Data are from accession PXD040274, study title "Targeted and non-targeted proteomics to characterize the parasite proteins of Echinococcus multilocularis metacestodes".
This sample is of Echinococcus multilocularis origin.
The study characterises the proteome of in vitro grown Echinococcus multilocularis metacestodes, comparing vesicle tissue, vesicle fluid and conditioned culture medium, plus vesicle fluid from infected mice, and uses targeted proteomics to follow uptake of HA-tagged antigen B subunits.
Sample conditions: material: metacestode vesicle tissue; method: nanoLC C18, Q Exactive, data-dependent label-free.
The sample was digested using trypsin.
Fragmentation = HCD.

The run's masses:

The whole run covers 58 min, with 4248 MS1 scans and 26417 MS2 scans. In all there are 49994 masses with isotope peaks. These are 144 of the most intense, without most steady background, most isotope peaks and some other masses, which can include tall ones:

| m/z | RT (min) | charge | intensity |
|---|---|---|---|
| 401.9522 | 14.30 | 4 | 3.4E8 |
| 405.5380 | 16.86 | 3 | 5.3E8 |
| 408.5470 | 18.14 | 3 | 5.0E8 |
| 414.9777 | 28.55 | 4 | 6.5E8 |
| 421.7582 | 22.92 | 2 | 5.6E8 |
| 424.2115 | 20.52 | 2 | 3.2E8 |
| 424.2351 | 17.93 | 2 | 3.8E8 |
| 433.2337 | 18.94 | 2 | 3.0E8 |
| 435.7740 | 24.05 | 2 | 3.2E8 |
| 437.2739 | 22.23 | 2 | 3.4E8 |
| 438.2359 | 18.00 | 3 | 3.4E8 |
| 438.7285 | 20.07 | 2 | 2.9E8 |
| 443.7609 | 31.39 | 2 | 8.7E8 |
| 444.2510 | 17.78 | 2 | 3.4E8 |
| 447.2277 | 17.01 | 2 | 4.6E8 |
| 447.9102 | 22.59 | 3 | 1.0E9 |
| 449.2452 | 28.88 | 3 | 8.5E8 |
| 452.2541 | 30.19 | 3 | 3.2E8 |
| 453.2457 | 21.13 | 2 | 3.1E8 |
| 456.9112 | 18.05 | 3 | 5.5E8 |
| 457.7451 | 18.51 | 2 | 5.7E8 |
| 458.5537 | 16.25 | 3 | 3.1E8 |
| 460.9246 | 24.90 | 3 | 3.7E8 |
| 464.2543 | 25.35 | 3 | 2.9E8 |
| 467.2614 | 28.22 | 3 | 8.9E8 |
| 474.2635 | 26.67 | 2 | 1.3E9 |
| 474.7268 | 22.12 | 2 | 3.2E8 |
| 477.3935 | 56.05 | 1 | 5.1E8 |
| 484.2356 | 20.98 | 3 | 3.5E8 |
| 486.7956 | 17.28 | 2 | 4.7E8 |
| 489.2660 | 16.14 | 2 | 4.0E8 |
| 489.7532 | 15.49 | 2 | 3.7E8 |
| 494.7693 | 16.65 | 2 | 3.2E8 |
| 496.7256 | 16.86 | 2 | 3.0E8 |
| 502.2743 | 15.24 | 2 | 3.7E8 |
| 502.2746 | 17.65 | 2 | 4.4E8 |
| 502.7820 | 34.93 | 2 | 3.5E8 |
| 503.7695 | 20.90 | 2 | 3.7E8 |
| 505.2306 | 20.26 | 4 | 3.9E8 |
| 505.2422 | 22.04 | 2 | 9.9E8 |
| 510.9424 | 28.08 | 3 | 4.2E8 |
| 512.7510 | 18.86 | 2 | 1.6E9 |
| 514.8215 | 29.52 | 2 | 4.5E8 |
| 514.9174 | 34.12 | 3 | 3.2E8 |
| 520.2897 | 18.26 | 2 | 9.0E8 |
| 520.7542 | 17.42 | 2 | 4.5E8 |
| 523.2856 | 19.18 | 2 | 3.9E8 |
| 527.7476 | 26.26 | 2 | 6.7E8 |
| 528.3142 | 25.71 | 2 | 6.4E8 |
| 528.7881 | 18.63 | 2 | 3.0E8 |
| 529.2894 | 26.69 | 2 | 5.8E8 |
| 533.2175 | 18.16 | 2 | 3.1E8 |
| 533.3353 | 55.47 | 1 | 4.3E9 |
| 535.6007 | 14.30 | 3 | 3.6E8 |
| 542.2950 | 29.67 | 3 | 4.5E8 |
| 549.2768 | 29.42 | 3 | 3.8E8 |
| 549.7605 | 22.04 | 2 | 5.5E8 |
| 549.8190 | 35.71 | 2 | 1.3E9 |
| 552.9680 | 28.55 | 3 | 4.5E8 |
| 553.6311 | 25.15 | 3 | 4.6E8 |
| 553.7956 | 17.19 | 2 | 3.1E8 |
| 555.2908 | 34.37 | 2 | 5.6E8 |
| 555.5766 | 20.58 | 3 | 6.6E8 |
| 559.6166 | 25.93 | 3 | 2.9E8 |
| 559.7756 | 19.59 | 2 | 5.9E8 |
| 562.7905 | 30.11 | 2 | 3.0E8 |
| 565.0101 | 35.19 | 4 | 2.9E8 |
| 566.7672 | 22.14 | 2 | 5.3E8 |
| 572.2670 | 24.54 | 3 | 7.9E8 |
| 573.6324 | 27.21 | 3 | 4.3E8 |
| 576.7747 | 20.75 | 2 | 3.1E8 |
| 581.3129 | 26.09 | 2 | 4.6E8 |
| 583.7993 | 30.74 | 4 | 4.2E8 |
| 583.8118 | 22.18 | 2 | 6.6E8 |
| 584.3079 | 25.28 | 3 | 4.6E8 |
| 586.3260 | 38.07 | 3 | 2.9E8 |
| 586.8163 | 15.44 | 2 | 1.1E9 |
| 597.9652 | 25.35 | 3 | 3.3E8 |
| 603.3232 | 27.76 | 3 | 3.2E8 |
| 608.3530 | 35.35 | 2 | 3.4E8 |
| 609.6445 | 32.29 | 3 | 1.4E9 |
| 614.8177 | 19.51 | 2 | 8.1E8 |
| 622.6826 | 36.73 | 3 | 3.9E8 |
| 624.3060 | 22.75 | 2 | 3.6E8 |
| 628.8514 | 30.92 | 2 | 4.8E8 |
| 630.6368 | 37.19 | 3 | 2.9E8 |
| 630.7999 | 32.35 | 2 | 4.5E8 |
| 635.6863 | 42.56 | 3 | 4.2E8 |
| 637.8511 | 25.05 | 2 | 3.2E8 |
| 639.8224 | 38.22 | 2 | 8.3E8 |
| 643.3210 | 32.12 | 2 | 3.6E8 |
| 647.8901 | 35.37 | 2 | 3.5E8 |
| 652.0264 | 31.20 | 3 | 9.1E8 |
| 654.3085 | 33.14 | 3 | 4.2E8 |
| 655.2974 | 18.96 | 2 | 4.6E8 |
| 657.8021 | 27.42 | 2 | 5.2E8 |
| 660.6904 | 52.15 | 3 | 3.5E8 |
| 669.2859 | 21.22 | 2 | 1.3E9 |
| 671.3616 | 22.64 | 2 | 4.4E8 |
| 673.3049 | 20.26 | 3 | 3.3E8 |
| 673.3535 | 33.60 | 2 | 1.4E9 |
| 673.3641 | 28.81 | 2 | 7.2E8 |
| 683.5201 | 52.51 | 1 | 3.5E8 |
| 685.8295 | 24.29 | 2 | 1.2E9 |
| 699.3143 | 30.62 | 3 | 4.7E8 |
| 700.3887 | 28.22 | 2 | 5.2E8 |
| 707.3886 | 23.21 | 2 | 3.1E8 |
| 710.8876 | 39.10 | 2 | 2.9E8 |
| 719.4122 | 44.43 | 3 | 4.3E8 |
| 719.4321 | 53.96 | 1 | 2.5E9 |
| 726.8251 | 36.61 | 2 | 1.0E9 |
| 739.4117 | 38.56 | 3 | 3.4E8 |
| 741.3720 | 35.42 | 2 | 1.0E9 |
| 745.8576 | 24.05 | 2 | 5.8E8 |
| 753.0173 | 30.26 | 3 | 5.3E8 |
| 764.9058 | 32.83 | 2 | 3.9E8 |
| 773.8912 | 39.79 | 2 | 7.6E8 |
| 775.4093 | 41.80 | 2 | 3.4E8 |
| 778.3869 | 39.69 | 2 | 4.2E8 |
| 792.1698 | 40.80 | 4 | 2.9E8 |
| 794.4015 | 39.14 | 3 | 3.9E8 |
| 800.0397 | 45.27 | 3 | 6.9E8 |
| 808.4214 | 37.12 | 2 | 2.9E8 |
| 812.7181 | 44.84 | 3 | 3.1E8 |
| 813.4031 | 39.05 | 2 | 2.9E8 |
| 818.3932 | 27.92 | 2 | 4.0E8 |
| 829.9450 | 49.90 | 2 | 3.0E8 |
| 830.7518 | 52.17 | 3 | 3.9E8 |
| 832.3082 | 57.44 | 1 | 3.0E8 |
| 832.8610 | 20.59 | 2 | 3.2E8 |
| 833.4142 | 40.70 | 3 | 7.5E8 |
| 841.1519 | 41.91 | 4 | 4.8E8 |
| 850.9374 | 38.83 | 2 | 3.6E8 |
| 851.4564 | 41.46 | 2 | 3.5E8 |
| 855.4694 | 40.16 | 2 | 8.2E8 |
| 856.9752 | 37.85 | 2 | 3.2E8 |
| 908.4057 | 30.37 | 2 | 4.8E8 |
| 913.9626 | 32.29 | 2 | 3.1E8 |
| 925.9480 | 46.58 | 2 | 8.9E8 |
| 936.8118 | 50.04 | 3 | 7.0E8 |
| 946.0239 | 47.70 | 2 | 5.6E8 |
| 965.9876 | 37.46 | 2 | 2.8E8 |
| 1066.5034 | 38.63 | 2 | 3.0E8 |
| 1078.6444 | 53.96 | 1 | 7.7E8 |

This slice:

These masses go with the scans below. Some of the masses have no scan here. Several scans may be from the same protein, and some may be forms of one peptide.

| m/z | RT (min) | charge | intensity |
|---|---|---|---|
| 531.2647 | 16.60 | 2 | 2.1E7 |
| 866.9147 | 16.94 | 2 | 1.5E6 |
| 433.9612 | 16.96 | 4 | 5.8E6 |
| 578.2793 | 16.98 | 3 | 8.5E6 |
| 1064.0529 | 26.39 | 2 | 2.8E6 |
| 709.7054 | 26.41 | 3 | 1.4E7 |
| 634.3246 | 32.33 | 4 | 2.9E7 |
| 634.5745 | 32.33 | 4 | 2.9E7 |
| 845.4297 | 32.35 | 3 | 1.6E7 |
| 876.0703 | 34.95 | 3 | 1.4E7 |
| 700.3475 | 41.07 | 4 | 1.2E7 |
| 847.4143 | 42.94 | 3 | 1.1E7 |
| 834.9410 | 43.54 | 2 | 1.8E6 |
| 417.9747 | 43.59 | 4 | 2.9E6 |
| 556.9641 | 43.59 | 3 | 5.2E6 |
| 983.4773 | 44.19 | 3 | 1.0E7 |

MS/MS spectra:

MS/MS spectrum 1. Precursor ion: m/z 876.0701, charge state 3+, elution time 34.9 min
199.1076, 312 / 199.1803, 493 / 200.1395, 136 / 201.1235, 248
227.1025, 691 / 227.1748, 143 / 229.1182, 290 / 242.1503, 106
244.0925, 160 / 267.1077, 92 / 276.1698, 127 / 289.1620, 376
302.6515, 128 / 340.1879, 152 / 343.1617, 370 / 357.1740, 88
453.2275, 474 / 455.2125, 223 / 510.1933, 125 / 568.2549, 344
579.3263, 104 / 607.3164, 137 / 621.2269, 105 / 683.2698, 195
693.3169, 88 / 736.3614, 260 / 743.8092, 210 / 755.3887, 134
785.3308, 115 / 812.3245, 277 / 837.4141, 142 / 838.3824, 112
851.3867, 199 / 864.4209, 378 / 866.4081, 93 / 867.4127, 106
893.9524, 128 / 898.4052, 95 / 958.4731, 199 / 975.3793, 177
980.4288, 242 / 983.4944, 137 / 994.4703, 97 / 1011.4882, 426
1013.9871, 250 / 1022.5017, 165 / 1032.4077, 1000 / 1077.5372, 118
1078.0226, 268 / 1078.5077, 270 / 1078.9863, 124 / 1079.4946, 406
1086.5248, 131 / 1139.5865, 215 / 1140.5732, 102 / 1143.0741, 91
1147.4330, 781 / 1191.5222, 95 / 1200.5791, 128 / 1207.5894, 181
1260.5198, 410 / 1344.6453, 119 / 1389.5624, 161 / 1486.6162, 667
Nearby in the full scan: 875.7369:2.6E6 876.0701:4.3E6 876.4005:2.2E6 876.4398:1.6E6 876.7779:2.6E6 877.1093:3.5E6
Peak labels: y3 +FMR at 453.2275; y4 +D at 568.2549; y6 +ED at 812.3245; y7 +Y at 975.3793; y8 +G at 1032.4077; y9 +D at 1147.4330; y10 +I at 1260.5198; y11 +E at 1389.5624; y12 +P at 1486.6162; y12++ at 743.8092; b2 +LL at 227.1748; b5 +QDH at 607.3164; b6 +E at 736.3614; b7 +Q at 864.4209; b8 +F at 1011.4882; b9 +K at 1139.5865; b8-NH3 at 994.4703; a2 at 199.1803; a5 at 579.3263; a8 at 983.4944; int. PE-CO at 199.1076; int. ID-CO at 201.1235; int. PE at 227.1025; int. ID at 229.1182; int. LQ at 242.1503; int. QD at 244.0925; int. HE at 267.1077; int. FK at 276.1698; int. PEI at 340.1879; int. LQD at 357.1740; int. PEID at 455.2125; int. QDHE at 510.1933
Peptide candidates: {"LLQDHEQFKPEIDGYEDDFMR with an M+1 precursor": "99%"}

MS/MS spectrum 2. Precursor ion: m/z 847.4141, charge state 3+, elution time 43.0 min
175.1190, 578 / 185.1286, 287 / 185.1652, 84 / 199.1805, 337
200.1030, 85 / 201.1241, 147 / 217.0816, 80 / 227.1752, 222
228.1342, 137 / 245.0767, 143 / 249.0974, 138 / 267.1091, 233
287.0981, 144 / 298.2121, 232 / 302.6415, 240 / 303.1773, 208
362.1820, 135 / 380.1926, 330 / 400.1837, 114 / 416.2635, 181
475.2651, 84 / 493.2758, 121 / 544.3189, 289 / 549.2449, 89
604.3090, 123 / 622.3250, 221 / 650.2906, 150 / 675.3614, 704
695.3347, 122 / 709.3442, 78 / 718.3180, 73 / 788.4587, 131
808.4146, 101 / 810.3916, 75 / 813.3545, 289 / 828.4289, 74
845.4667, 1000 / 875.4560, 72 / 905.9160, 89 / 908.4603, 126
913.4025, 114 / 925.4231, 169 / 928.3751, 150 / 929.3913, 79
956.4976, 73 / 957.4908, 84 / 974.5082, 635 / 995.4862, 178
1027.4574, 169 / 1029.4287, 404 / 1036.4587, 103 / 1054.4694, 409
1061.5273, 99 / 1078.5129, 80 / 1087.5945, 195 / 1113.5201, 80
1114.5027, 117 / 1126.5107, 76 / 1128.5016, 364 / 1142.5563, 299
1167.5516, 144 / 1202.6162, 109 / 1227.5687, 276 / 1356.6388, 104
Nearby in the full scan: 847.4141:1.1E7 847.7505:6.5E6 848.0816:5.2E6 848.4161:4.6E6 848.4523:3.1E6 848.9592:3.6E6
Peak labels: y1 +R at 175.1190; y2 +Q at 303.1773; y3 +L at 416.2635; y4 +Q at 544.3189; y5 +M at 675.3614; y7 +GI at 845.4667; y8 +E at 974.5082; y9 +L at 1087.5945; y10 +D at 1202.6162; y14++ at 808.4146; b2 +EH at 267.1091; b3 +L at 380.1926; b4 +I at 493.2758; b5 +E at 622.3250; b6 +S at 709.3442; b7 +T at 810.3916; b8 +D at 925.4231; b9 +E at 1054.4694; b10 +L at 1167.5516; y8-H2O at 956.4976; y8-NH3 at 957.4908; b2-H2O at 249.0974; b3-H2O at 362.1820; b4-H2O at 475.2651; b5-H2O at 604.3090; b9-H2O at 1036.4587; b13-H2O++ at 718.3180; int. LI-CO at 199.1805; int. ES at 217.0816; int. LI at 227.1752; int. DE at 245.0767; int. GND at 287.0981; int. LGND at 400.1837
Peptide candidates: {"EHLIESTDELGNDLEGIMQLQR": "99%"}

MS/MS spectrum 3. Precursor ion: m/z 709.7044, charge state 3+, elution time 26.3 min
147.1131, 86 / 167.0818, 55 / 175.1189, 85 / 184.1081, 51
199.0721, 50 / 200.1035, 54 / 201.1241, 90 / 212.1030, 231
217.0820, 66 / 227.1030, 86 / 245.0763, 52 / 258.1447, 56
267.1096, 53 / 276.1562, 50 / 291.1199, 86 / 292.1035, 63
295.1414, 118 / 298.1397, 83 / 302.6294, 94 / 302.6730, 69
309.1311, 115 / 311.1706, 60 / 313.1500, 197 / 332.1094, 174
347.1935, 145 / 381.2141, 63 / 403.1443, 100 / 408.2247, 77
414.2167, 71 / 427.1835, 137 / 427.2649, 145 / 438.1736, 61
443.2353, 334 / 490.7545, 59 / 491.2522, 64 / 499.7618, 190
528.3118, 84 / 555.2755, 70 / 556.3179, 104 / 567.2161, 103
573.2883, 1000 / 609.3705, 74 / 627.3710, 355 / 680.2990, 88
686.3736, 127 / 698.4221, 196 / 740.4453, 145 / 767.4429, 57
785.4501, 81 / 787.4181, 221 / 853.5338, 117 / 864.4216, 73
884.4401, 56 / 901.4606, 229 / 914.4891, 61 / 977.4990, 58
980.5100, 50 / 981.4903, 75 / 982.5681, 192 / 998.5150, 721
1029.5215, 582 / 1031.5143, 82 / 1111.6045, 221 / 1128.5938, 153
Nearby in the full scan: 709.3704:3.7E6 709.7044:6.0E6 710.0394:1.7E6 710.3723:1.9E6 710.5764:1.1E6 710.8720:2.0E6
Peak labels: y1 +K at 147.1131; y2 +E at 276.1562; y3 +A at 347.1935; y5 +PE at 573.2883; y6 +L at 686.3736; y7 +T at 787.4181; y8 +N at 901.4606; y9 +P at 998.5150; y9++ at 499.7618; b4 at 427.2649; b5 +T at 528.3118; b7 +VA at 698.4221; b8 +S at 785.4501; b9 +E at 914.4891; b10 +D at 1029.5215; b11 +V at 1128.5938; y2-H2O at 258.1447; y5-H2O at 555.2755; y8-NH3 at 884.4401; y9-H2O at 980.5100; y9-NH3 at 981.4903; y9-H2O++ at 490.7545; y9-NH3++ at 491.2522; b3-NH3 at 311.1706; b6-H2O at 609.3705; b8-H2O at 767.4429; int. PN-CO at 184.1081; int. SE-H2O at 199.0721; int. AQ at 200.1035; int. VT at 201.1241; int. PN at 212.1030; int. SE at 217.0820; int. PE at 227.1030; int. ED at 245.0763; int. PNT-H2O at 295.1414; int. PEA at 298.1397; int. PNT at 313.1500; int. SED at 332.1094; int. ASED at 403.1443; int. PEAE at 427.1835
Peptide candidates: {"KAQVTVASEDVPNTLPEAEK with an M+1 precursor": "99%"}

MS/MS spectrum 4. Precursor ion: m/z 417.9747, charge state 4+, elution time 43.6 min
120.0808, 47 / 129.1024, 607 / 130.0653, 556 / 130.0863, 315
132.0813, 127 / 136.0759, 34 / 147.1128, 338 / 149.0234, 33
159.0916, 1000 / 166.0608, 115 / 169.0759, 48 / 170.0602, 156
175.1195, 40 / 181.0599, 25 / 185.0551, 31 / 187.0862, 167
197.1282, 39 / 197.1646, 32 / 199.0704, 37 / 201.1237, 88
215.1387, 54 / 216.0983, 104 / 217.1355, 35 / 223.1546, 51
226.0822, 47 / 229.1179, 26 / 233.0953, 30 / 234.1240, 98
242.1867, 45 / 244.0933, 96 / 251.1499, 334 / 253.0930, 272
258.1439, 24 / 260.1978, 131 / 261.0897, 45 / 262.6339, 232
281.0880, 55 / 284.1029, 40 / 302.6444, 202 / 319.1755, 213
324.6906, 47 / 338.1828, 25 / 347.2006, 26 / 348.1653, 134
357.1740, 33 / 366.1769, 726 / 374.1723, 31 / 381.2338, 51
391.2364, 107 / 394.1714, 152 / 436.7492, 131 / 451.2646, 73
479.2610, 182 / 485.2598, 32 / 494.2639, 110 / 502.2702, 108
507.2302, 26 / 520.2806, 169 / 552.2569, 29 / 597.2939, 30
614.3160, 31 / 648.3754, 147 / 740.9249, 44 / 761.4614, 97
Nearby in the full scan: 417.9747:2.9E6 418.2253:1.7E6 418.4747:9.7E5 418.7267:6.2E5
Peak labels: y1 +K at 147.1128; y2 +L at 260.1978; y3 +M at 391.2364; y4 +E at 520.2806; y5 +K at 648.3754; y5++ at 324.6906; y6 +L at 761.4614; y6++ at 381.2338; b2 +IH at 251.1499; b3 +D at 366.1769; b4 +L at 479.2610; y1-H2O at 129.1024; y1-NH3 at 130.0863; y2-H2O at 242.1867; y4-H2O at 502.2702; y7-H2O++ at 436.7492; y8-NH3++ at 494.2639; b3-H2O at 348.1653; a2 at 223.1546; a3 at 338.1828; a4 at 451.2646; int. DL-CO at 201.1237; int. NE-CO at 216.0983; int. NE-H2O at 226.0822; int. DL at 229.1179; int. EM-CO at 233.0953; int. NE at 244.0933; int. HD at 253.0930; int. KE at 258.1439; int. EM at 261.0897; int. NEL at 357.1740; int. EML at 374.1723; int. HDLW at 552.2569; imm W at 159.0916
Peptide candidates: {"IHDLWNELKEMLK": "99%"}

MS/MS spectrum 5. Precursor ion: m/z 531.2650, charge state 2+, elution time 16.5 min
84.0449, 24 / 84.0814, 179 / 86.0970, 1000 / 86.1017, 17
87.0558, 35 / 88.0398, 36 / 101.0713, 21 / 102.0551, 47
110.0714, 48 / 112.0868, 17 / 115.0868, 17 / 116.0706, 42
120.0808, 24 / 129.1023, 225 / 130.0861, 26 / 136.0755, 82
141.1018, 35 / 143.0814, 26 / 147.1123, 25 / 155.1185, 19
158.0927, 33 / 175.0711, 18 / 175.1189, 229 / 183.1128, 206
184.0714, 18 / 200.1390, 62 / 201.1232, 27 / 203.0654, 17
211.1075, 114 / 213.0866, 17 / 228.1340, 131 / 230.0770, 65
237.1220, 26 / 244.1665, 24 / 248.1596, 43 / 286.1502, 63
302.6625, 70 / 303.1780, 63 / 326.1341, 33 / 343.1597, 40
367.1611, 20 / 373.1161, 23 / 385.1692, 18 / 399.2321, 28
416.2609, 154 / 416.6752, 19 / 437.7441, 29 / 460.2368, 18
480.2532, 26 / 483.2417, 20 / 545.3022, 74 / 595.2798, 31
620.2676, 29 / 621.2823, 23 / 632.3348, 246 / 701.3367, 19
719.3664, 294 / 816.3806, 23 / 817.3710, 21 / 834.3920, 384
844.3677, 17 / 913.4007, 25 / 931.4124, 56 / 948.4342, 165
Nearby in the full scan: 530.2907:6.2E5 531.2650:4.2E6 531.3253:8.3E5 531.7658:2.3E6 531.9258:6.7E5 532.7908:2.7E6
Peak labels: y1 +R at 175.1189; y2 +Q at 303.1780; y3 +L at 416.2609; y4 +E at 545.3022; y5 +S at 632.3348; y6 +S at 719.3664; y7 +D at 834.3920; y8 +N at 948.4342; b2 +LN at 228.1340; b3 +D at 343.1597; y1-NH3 at 158.0927; y2-NH3 at 286.1502; y3-NH3 at 399.2321; y7-H2O at 816.3806; y7-NH3 at 817.3710; y8-NH3 at 931.4124; b2-NH3 at 211.1075; b3-NH3 at 326.1341; a2 at 200.1390; int. SS at 175.0711; int. DS at 203.0654; int. ND at 230.0770; imm E-H2O at 84.0449; imm L/I at 86.0970; imm N at 87.0558; imm D at 88.0398; imm Q at 101.0713; imm E at 102.0551; imm R-NH3 at 112.0868
Peptide candidates: {"LNDSSELQR": "99%"}

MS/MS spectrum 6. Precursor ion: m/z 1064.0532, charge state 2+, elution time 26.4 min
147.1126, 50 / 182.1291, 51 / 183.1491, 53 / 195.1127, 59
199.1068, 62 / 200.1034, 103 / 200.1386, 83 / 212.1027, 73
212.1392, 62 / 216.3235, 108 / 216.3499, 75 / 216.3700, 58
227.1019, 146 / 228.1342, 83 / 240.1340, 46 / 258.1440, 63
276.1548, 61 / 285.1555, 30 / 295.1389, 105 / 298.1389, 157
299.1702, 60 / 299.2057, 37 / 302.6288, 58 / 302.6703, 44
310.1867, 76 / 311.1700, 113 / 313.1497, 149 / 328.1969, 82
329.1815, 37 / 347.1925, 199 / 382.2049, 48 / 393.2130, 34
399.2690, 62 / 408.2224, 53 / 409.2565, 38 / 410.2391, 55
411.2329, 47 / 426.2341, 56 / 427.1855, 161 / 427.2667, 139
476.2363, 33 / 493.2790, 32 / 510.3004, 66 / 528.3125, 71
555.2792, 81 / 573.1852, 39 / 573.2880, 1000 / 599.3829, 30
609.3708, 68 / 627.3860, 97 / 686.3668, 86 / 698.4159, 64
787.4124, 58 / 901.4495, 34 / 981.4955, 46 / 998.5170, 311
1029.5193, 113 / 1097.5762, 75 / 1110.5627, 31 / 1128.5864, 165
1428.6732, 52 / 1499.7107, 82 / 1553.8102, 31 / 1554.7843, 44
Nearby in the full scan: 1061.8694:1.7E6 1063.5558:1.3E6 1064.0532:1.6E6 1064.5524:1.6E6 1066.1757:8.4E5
Peak labels: y1 +K at 147.1126; y2 +E at 276.1548; y3 +A at 347.1925; y4 +E at 476.2363; y5 +P at 573.2880; y6 +L at 686.3668; y7 +T at 787.4124; y8 +N at 901.4495; y9 +P at 998.5170; y10 +V at 1097.5762; y13 +SED at 1428.6732; y14 +A at 1499.7107; b2 +KA at 200.1386; b3 +Q at 328.1969; b4 +V at 427.2667; b5 +T at 528.3125; b6 +V at 627.3860; b7 +A at 698.4159; b10 +SED at 1029.5193; b11 +V at 1128.5864; b15 at 1553.8102; y2-H2O at 258.1440; y3-H2O at 329.1815; y5-H2O at 555.2792; y9-NH3 at 981.4955; b2-H2O at 182.1291; b3-H2O at 310.1867; b3-NH3 at 311.1700; b4-H2O at 409.2565; b4-NH3 at 410.2391; b5-H2O at 510.3004; b6-H2O at 609.3708; b11-H2O at 1110.5627; a4 at 399.2690; a6 at 599.3829; int. PE-CO at 199.1068; int. AQ at 200.1034; int. PN at 212.1027; int. PE at 227.1019; int. QV at 228.1342; int. PNT-H2O at 295.1389; int. PEA at 298.1389; int. AQV at 299.1702; int. PNT at 313.1497; int. PNTL at 426.2341
Peptide candidates: {"KAQVTVASEDVPNTLPEAEK with an M+1 precursor": "99%"}

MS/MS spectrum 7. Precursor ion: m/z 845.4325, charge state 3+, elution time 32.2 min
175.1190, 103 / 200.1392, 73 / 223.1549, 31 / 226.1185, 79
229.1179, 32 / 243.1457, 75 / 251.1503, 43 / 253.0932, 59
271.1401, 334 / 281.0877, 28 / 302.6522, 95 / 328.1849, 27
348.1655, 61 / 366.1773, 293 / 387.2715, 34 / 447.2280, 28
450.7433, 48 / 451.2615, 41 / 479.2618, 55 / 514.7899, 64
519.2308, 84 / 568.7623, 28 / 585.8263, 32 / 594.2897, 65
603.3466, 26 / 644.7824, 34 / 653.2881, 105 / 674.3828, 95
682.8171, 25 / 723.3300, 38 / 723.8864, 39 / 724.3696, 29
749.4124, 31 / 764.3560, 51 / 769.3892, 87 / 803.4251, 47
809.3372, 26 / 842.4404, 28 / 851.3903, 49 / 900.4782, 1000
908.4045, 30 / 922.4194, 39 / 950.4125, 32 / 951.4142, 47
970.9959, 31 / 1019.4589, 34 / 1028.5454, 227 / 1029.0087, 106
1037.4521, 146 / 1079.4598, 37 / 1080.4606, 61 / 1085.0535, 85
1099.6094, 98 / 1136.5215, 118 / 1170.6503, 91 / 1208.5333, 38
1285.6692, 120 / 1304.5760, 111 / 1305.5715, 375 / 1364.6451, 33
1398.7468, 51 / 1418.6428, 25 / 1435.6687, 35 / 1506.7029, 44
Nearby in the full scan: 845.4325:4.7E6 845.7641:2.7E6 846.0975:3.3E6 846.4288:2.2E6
Peak labels: y1 +R at 175.1190; y3 +VI at 387.2715; y5 +SE at 603.3466; y6 +A at 674.3828; y7 +E at 803.4251; y8 +P at 900.4782; y8++ at 450.7433; y9++ +K at 514.7899; y10 +A at 1099.6094; y11 +A at 1170.6503; y11++ at 585.8263; y12 +D at 1285.6692; y13 +L at 1398.7468; y14++ +V at 749.4124; y16++ +AD at 842.4404; y18++ +EQ at 970.9959; y20++ +LD at 1085.0535; y21+++ +H at 769.3892; b2 +ID at 229.1179; b3 +H at 366.1773; b4 +L at 479.2618; b5 +D at 594.2897; b6 +E at 723.3300; b7 +Q at 851.3903; b8 +A at 922.4194; b9 +D at 1037.4521; b9++ at 519.2308; b10 +V at 1136.5215; b10++ at 568.7623; b12 +LD at 1364.6451; b12++ at 682.8171; b13 +A at 1435.6687; b14 +A at 1506.7029; b3-H2O at 348.1655; b13-NH3 at 1418.6428; int. AK at 200.1392; int. HL-CO at 223.1549; int. HL at 251.1503; int. DH at 253.0932; int. DVL at 328.1849
Peptide candidates: {"IDHLDEQADVLDAAKPEASEVIR": "99%"}

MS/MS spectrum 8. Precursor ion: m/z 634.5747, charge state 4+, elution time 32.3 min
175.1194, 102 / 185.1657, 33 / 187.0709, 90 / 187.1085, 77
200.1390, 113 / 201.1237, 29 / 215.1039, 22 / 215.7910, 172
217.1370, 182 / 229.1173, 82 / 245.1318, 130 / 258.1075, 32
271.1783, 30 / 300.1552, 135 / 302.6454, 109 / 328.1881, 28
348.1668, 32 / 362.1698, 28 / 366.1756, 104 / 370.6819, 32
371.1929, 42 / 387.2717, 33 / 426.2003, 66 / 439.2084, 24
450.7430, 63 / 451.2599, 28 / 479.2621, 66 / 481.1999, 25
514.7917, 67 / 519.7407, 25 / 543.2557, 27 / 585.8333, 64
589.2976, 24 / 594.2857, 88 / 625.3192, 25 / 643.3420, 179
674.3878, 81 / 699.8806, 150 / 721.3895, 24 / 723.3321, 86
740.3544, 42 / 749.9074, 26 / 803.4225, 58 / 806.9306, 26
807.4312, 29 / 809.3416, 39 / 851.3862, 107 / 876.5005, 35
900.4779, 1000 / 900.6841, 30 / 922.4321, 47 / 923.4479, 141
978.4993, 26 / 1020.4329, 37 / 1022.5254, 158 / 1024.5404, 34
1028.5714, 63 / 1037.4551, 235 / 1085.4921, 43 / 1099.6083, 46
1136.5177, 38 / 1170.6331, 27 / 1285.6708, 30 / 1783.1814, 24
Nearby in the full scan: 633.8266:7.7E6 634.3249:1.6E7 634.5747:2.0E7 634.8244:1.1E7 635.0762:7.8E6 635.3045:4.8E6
Peak labels: y1 +R at 175.1194; y3 +VI at 387.2717; y6 +ASE at 674.3878; y7 +E at 803.4225; y8 +P at 900.4779; y8++ at 450.7430; y9 +K at 1028.5714; y9++ at 514.7917; y10 +A at 1099.6083; y11 +A at 1170.6331; y11++ at 585.8333; y12 +D at 1285.6708; y12++ at 643.3420; y13++ +L at 699.8806; y15++ +DV at 806.9306; b2 +ID at 229.1173; b3 +H at 366.1756; b4 +L at 479.2621; b5 +D at 594.2857; b6 +E at 723.3321; b6++ at 362.1698; b7 +Q at 851.3862; b7++ at 426.2003; b8 +A at 922.4321; b9 +D at 1037.4551; b10 +V at 1136.5177; y2-NH3 at 271.1783; b3-H2O at 348.1668; b9-NH3 at 1020.4329; a2 at 201.1237; int. AD at 187.0709; int. DV-CO at 187.1085; int. AK at 200.1390; int. DV at 215.1039; int. EQ at 258.1075; int. LDA at 300.1552; int. DVL at 328.1881; int. LDAA at 371.1929; y15++ isotope at 807.4312
Peptide candidates: {"IDHLDEQADVLDAAKPEASEVIR with an M+1 precursor": "99%"}

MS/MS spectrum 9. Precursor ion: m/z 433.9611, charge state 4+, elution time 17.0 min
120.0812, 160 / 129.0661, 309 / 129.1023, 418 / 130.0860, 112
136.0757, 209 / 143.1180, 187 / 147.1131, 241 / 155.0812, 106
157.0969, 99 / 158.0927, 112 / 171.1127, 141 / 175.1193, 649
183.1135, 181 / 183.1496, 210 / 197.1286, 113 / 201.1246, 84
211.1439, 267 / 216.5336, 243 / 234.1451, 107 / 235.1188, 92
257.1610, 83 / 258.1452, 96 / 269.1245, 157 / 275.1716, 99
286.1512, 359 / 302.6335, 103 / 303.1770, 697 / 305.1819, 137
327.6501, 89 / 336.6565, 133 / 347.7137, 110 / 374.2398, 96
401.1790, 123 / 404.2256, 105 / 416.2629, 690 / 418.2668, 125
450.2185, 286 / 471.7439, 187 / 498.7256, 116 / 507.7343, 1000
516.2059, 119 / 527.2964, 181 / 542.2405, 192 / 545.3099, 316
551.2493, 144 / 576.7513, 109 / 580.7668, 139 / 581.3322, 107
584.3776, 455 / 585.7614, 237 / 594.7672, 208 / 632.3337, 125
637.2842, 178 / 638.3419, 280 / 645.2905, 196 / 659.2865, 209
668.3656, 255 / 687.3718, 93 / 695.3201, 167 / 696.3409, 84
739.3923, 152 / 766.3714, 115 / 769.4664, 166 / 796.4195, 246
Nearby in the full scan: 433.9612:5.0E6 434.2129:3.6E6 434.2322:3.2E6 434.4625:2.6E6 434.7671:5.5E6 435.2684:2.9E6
Compared with scan 5, this peptide measures about 671.30 Da heavier. Shared peaks include that scan's y1, y2, y3, y4 and y5.
Peak labels: y1 +R at 175.1193; y2 +Q at 303.1770; y3 +L at 416.2629; y4 +E at 545.3099; y5 +S at 632.3337; b2 +ER at 286.1512; b3 +D at 401.1790; b4 +D at 516.2059; b5++ +R at 336.6565; b7++ +LN at 450.2185; b8++ +D at 507.7343; b9++ +S at 551.2493; b10++ +S at 594.7672; b11++ +E at 659.2865; y1-NH3 at 158.0927; y4-H2O at 527.2964; b2-NH3 at 269.1245; b5-H2O++ at 327.6501; b8-H2O++ at 498.7256; b9-H2O++ at 542.2405; b10-H2O++ at 585.7614
Peptide candidates: {"ERDDRLNDSSELQR": "99%"}

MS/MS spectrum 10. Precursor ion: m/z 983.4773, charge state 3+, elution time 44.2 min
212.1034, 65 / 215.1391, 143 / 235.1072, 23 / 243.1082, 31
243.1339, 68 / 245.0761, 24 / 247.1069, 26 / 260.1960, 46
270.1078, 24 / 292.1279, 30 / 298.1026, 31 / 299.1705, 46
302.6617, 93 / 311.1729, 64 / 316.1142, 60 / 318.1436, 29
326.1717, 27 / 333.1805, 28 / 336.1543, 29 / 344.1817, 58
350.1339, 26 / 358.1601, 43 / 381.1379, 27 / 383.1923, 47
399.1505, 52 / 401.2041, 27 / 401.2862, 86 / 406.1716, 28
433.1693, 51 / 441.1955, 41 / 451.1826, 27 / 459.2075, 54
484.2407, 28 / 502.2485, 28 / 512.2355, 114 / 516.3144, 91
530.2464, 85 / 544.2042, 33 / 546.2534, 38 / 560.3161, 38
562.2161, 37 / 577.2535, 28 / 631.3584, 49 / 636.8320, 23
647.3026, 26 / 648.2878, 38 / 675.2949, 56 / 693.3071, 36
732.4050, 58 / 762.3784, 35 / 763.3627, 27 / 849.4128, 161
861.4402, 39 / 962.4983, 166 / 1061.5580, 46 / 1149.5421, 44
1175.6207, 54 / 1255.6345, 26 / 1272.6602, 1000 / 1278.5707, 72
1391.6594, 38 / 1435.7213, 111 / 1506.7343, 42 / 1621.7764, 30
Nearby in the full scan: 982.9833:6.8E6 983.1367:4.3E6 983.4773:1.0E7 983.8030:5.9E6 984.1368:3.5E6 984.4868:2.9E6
Peak labels: y2 +IK at 260.1960; y4 +NW at 560.3161; y5 +A at 631.3584; y6 +T at 732.4050; y7 +E at 861.4402; y9 +C(cam)Q at 1149.5421; y10 +E at 1278.5707; y11 +I at 1391.6594; b3 +GQL at 299.1705; b7 at 763.3627; b5-NH3 at 512.2355
Peptide candidates: {"GQLETAYQYNQFLIEC(cam)QETANWIK with an M+1 precursor": "85%"}

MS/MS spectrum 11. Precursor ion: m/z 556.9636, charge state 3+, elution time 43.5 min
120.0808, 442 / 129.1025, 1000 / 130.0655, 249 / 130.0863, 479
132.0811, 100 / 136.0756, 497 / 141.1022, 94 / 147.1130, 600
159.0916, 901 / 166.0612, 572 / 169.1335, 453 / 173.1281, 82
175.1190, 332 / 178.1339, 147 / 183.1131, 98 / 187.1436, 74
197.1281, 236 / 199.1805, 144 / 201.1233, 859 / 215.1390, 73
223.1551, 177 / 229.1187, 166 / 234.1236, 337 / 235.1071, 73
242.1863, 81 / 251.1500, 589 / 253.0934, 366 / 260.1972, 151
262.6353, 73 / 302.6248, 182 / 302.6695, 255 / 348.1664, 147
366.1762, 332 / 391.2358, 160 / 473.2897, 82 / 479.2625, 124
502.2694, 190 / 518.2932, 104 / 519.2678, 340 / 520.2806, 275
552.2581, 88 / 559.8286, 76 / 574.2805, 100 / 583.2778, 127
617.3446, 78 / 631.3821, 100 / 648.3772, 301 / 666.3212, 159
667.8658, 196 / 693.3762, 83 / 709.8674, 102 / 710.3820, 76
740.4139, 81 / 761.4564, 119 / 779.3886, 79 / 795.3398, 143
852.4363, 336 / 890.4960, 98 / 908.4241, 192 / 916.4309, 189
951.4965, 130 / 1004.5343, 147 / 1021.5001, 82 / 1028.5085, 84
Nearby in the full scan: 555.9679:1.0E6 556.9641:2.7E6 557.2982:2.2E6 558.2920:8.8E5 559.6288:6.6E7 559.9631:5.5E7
Same neutral mass as scan 4, in a different charge state and at about the same time. Shared peaks include that scan's b3, b4, y1, y2, y3, y4, y5 and y6.
Peak labels: y1 +K at 147.1130; y2 +L at 260.1972; y3 +M at 391.2358; y4 +E at 520.2806; y5 +K at 648.3772; y6 +L at 761.4564; y7 +E at 890.4960; y8 +N at 1004.5343; y11++ +DLW at 709.8674; y12+++ +H at 519.2678; b2 +IH at 251.1500; b3 +D at 366.1762; b4 +L at 479.2625; b6 +WN at 779.3886; b7 +E at 908.4241; b8 +L at 1021.5001; y1-H2O at 129.1025; y1-NH3 at 130.0863; y2-H2O at 242.1863; y4-H2O at 502.2694; b3-H2O at 348.1664; a2 at 223.1551; int. HDLW at 552.2581; imm W at 159.0916
Peptide candidates: {"IHDLWNELKEMLK": "99%"}

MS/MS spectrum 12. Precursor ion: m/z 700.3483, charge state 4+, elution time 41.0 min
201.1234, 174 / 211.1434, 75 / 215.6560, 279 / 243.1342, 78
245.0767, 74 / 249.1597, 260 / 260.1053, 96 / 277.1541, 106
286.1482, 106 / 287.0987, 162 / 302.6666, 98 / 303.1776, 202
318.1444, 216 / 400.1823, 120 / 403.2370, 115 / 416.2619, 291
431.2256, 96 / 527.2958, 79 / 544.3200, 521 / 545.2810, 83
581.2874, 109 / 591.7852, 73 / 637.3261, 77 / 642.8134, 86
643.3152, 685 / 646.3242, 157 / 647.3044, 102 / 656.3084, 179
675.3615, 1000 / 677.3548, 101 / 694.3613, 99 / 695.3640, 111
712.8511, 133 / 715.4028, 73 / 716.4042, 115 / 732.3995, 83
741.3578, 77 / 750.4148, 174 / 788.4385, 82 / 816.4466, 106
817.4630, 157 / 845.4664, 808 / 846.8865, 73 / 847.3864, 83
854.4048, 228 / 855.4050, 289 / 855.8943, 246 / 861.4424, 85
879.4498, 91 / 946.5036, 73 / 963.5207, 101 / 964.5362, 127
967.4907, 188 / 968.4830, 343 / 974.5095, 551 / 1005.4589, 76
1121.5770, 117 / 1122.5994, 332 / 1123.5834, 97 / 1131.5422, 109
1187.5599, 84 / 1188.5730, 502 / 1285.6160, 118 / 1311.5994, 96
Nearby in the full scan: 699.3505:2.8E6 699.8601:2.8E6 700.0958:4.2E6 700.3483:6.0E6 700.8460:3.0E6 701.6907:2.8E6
Peak labels: y2 +QR at 303.1776; y3 +L at 416.2619; y4 +Q at 544.3200; y5 +M at 675.3615; y6 +I at 788.4385; y7 +G at 845.4664; y8 +E at 974.5095; b5 at 637.3261; b6 +I at 750.4148; b7 +E at 879.4498; b10++ +STD at 591.7852; b11 +E at 1311.5994; b11++ at 656.3084; b12++ +L at 712.8511; b13++ +G at 741.3578; b15++ +ND at 855.8943; b18++ +LEG at 1005.4589; y2-NH3 at 286.1482; y4-NH3 at 527.2958; b6-H2O at 732.3995; b7-H2O at 861.4424; b7-H2O++ at 431.2256; b11-H2O++ at 647.3044; b15-H2O++ at 846.8865; b15-NH3++ at 847.3864; int. IE at 243.1342; int. DE at 245.0767; int. MQ at 260.1053; int. GND at 287.0987; int. LGND at 400.1823
Peptide candidates: {"EKEHLIESTDELGNDLEGIMQLQR with an M+1 precursor": "99%"}

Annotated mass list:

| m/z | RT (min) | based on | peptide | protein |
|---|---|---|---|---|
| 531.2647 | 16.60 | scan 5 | LNDSSELQR | Spectrin beta chain (A0A068YF82) |
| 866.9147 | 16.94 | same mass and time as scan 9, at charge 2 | ERDDRLNDSSELQR | Spectrin beta chain (A0A068YF82) |
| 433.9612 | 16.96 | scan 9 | ERDDRLNDSSELQR | Spectrin beta chain (A0A068YF82) |
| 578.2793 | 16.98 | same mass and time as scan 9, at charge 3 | ERDDRLNDSSELQR | Spectrin beta chain (A0A068YF82) |
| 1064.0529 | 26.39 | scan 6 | KAQVTVASEDVPNTLPEAEK with an M+1 precursor | Spectrin beta chain (A0A068YF82) |
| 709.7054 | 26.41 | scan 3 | KAQVTVASEDVPNTLPEAEK with an M+1 precursor | Spectrin beta chain (A0A068YF82) |
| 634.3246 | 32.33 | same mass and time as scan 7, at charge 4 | IDHLDEQADVLDAAKPEASEVIR | Spectrin beta chain (A0A068YF82) |
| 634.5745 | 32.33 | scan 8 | IDHLDEQADVLDAAKPEASEVIR with an M+1 precursor | Spectrin beta chain (A0A068YF82) |
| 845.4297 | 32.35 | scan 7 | IDHLDEQADVLDAAKPEASEVIR | Spectrin beta chain (A0A068YF82) |
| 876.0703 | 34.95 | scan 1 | LLQDHEQFKPEIDGYEDDFMR with an M+1 precursor | Spectrin beta chain (A0A068YF82) |
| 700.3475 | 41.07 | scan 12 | EKEHLIESTDELGNDLEGIMQLQR with an M+1 precursor | Spectrin beta chain (A0A068YF82) |
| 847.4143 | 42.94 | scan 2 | EHLIESTDELGNDLEGIMQLQR | Spectrin beta chain (A0A068YF82) |
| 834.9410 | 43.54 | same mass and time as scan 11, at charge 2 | IHDLWNELKEMLK | Spectrin beta chain (A0A068YF82) |
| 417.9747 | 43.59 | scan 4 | IHDLWNELKEMLK | Spectrin beta chain (A0A068YF82) |
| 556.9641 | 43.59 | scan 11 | IHDLWNELKEMLK | Spectrin beta chain (A0A068YF82) |
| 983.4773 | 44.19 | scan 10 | GQLETAYQYNQFLIEC(cam)QETANWIK with an M+1 precursor | Spectrin beta chain (A0A068YF82) |

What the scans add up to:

- Scans 1, 2, 3, 4, 5, 6, 7, 8, 9, 10, 11 and 12: 9 peptides of Spectrin beta chain (EmuJ_000849000, A0A068YF82). These scans cover residues 941-988, 1004-1026, 1032-1058 and 1072-1112 of its 2332 residues.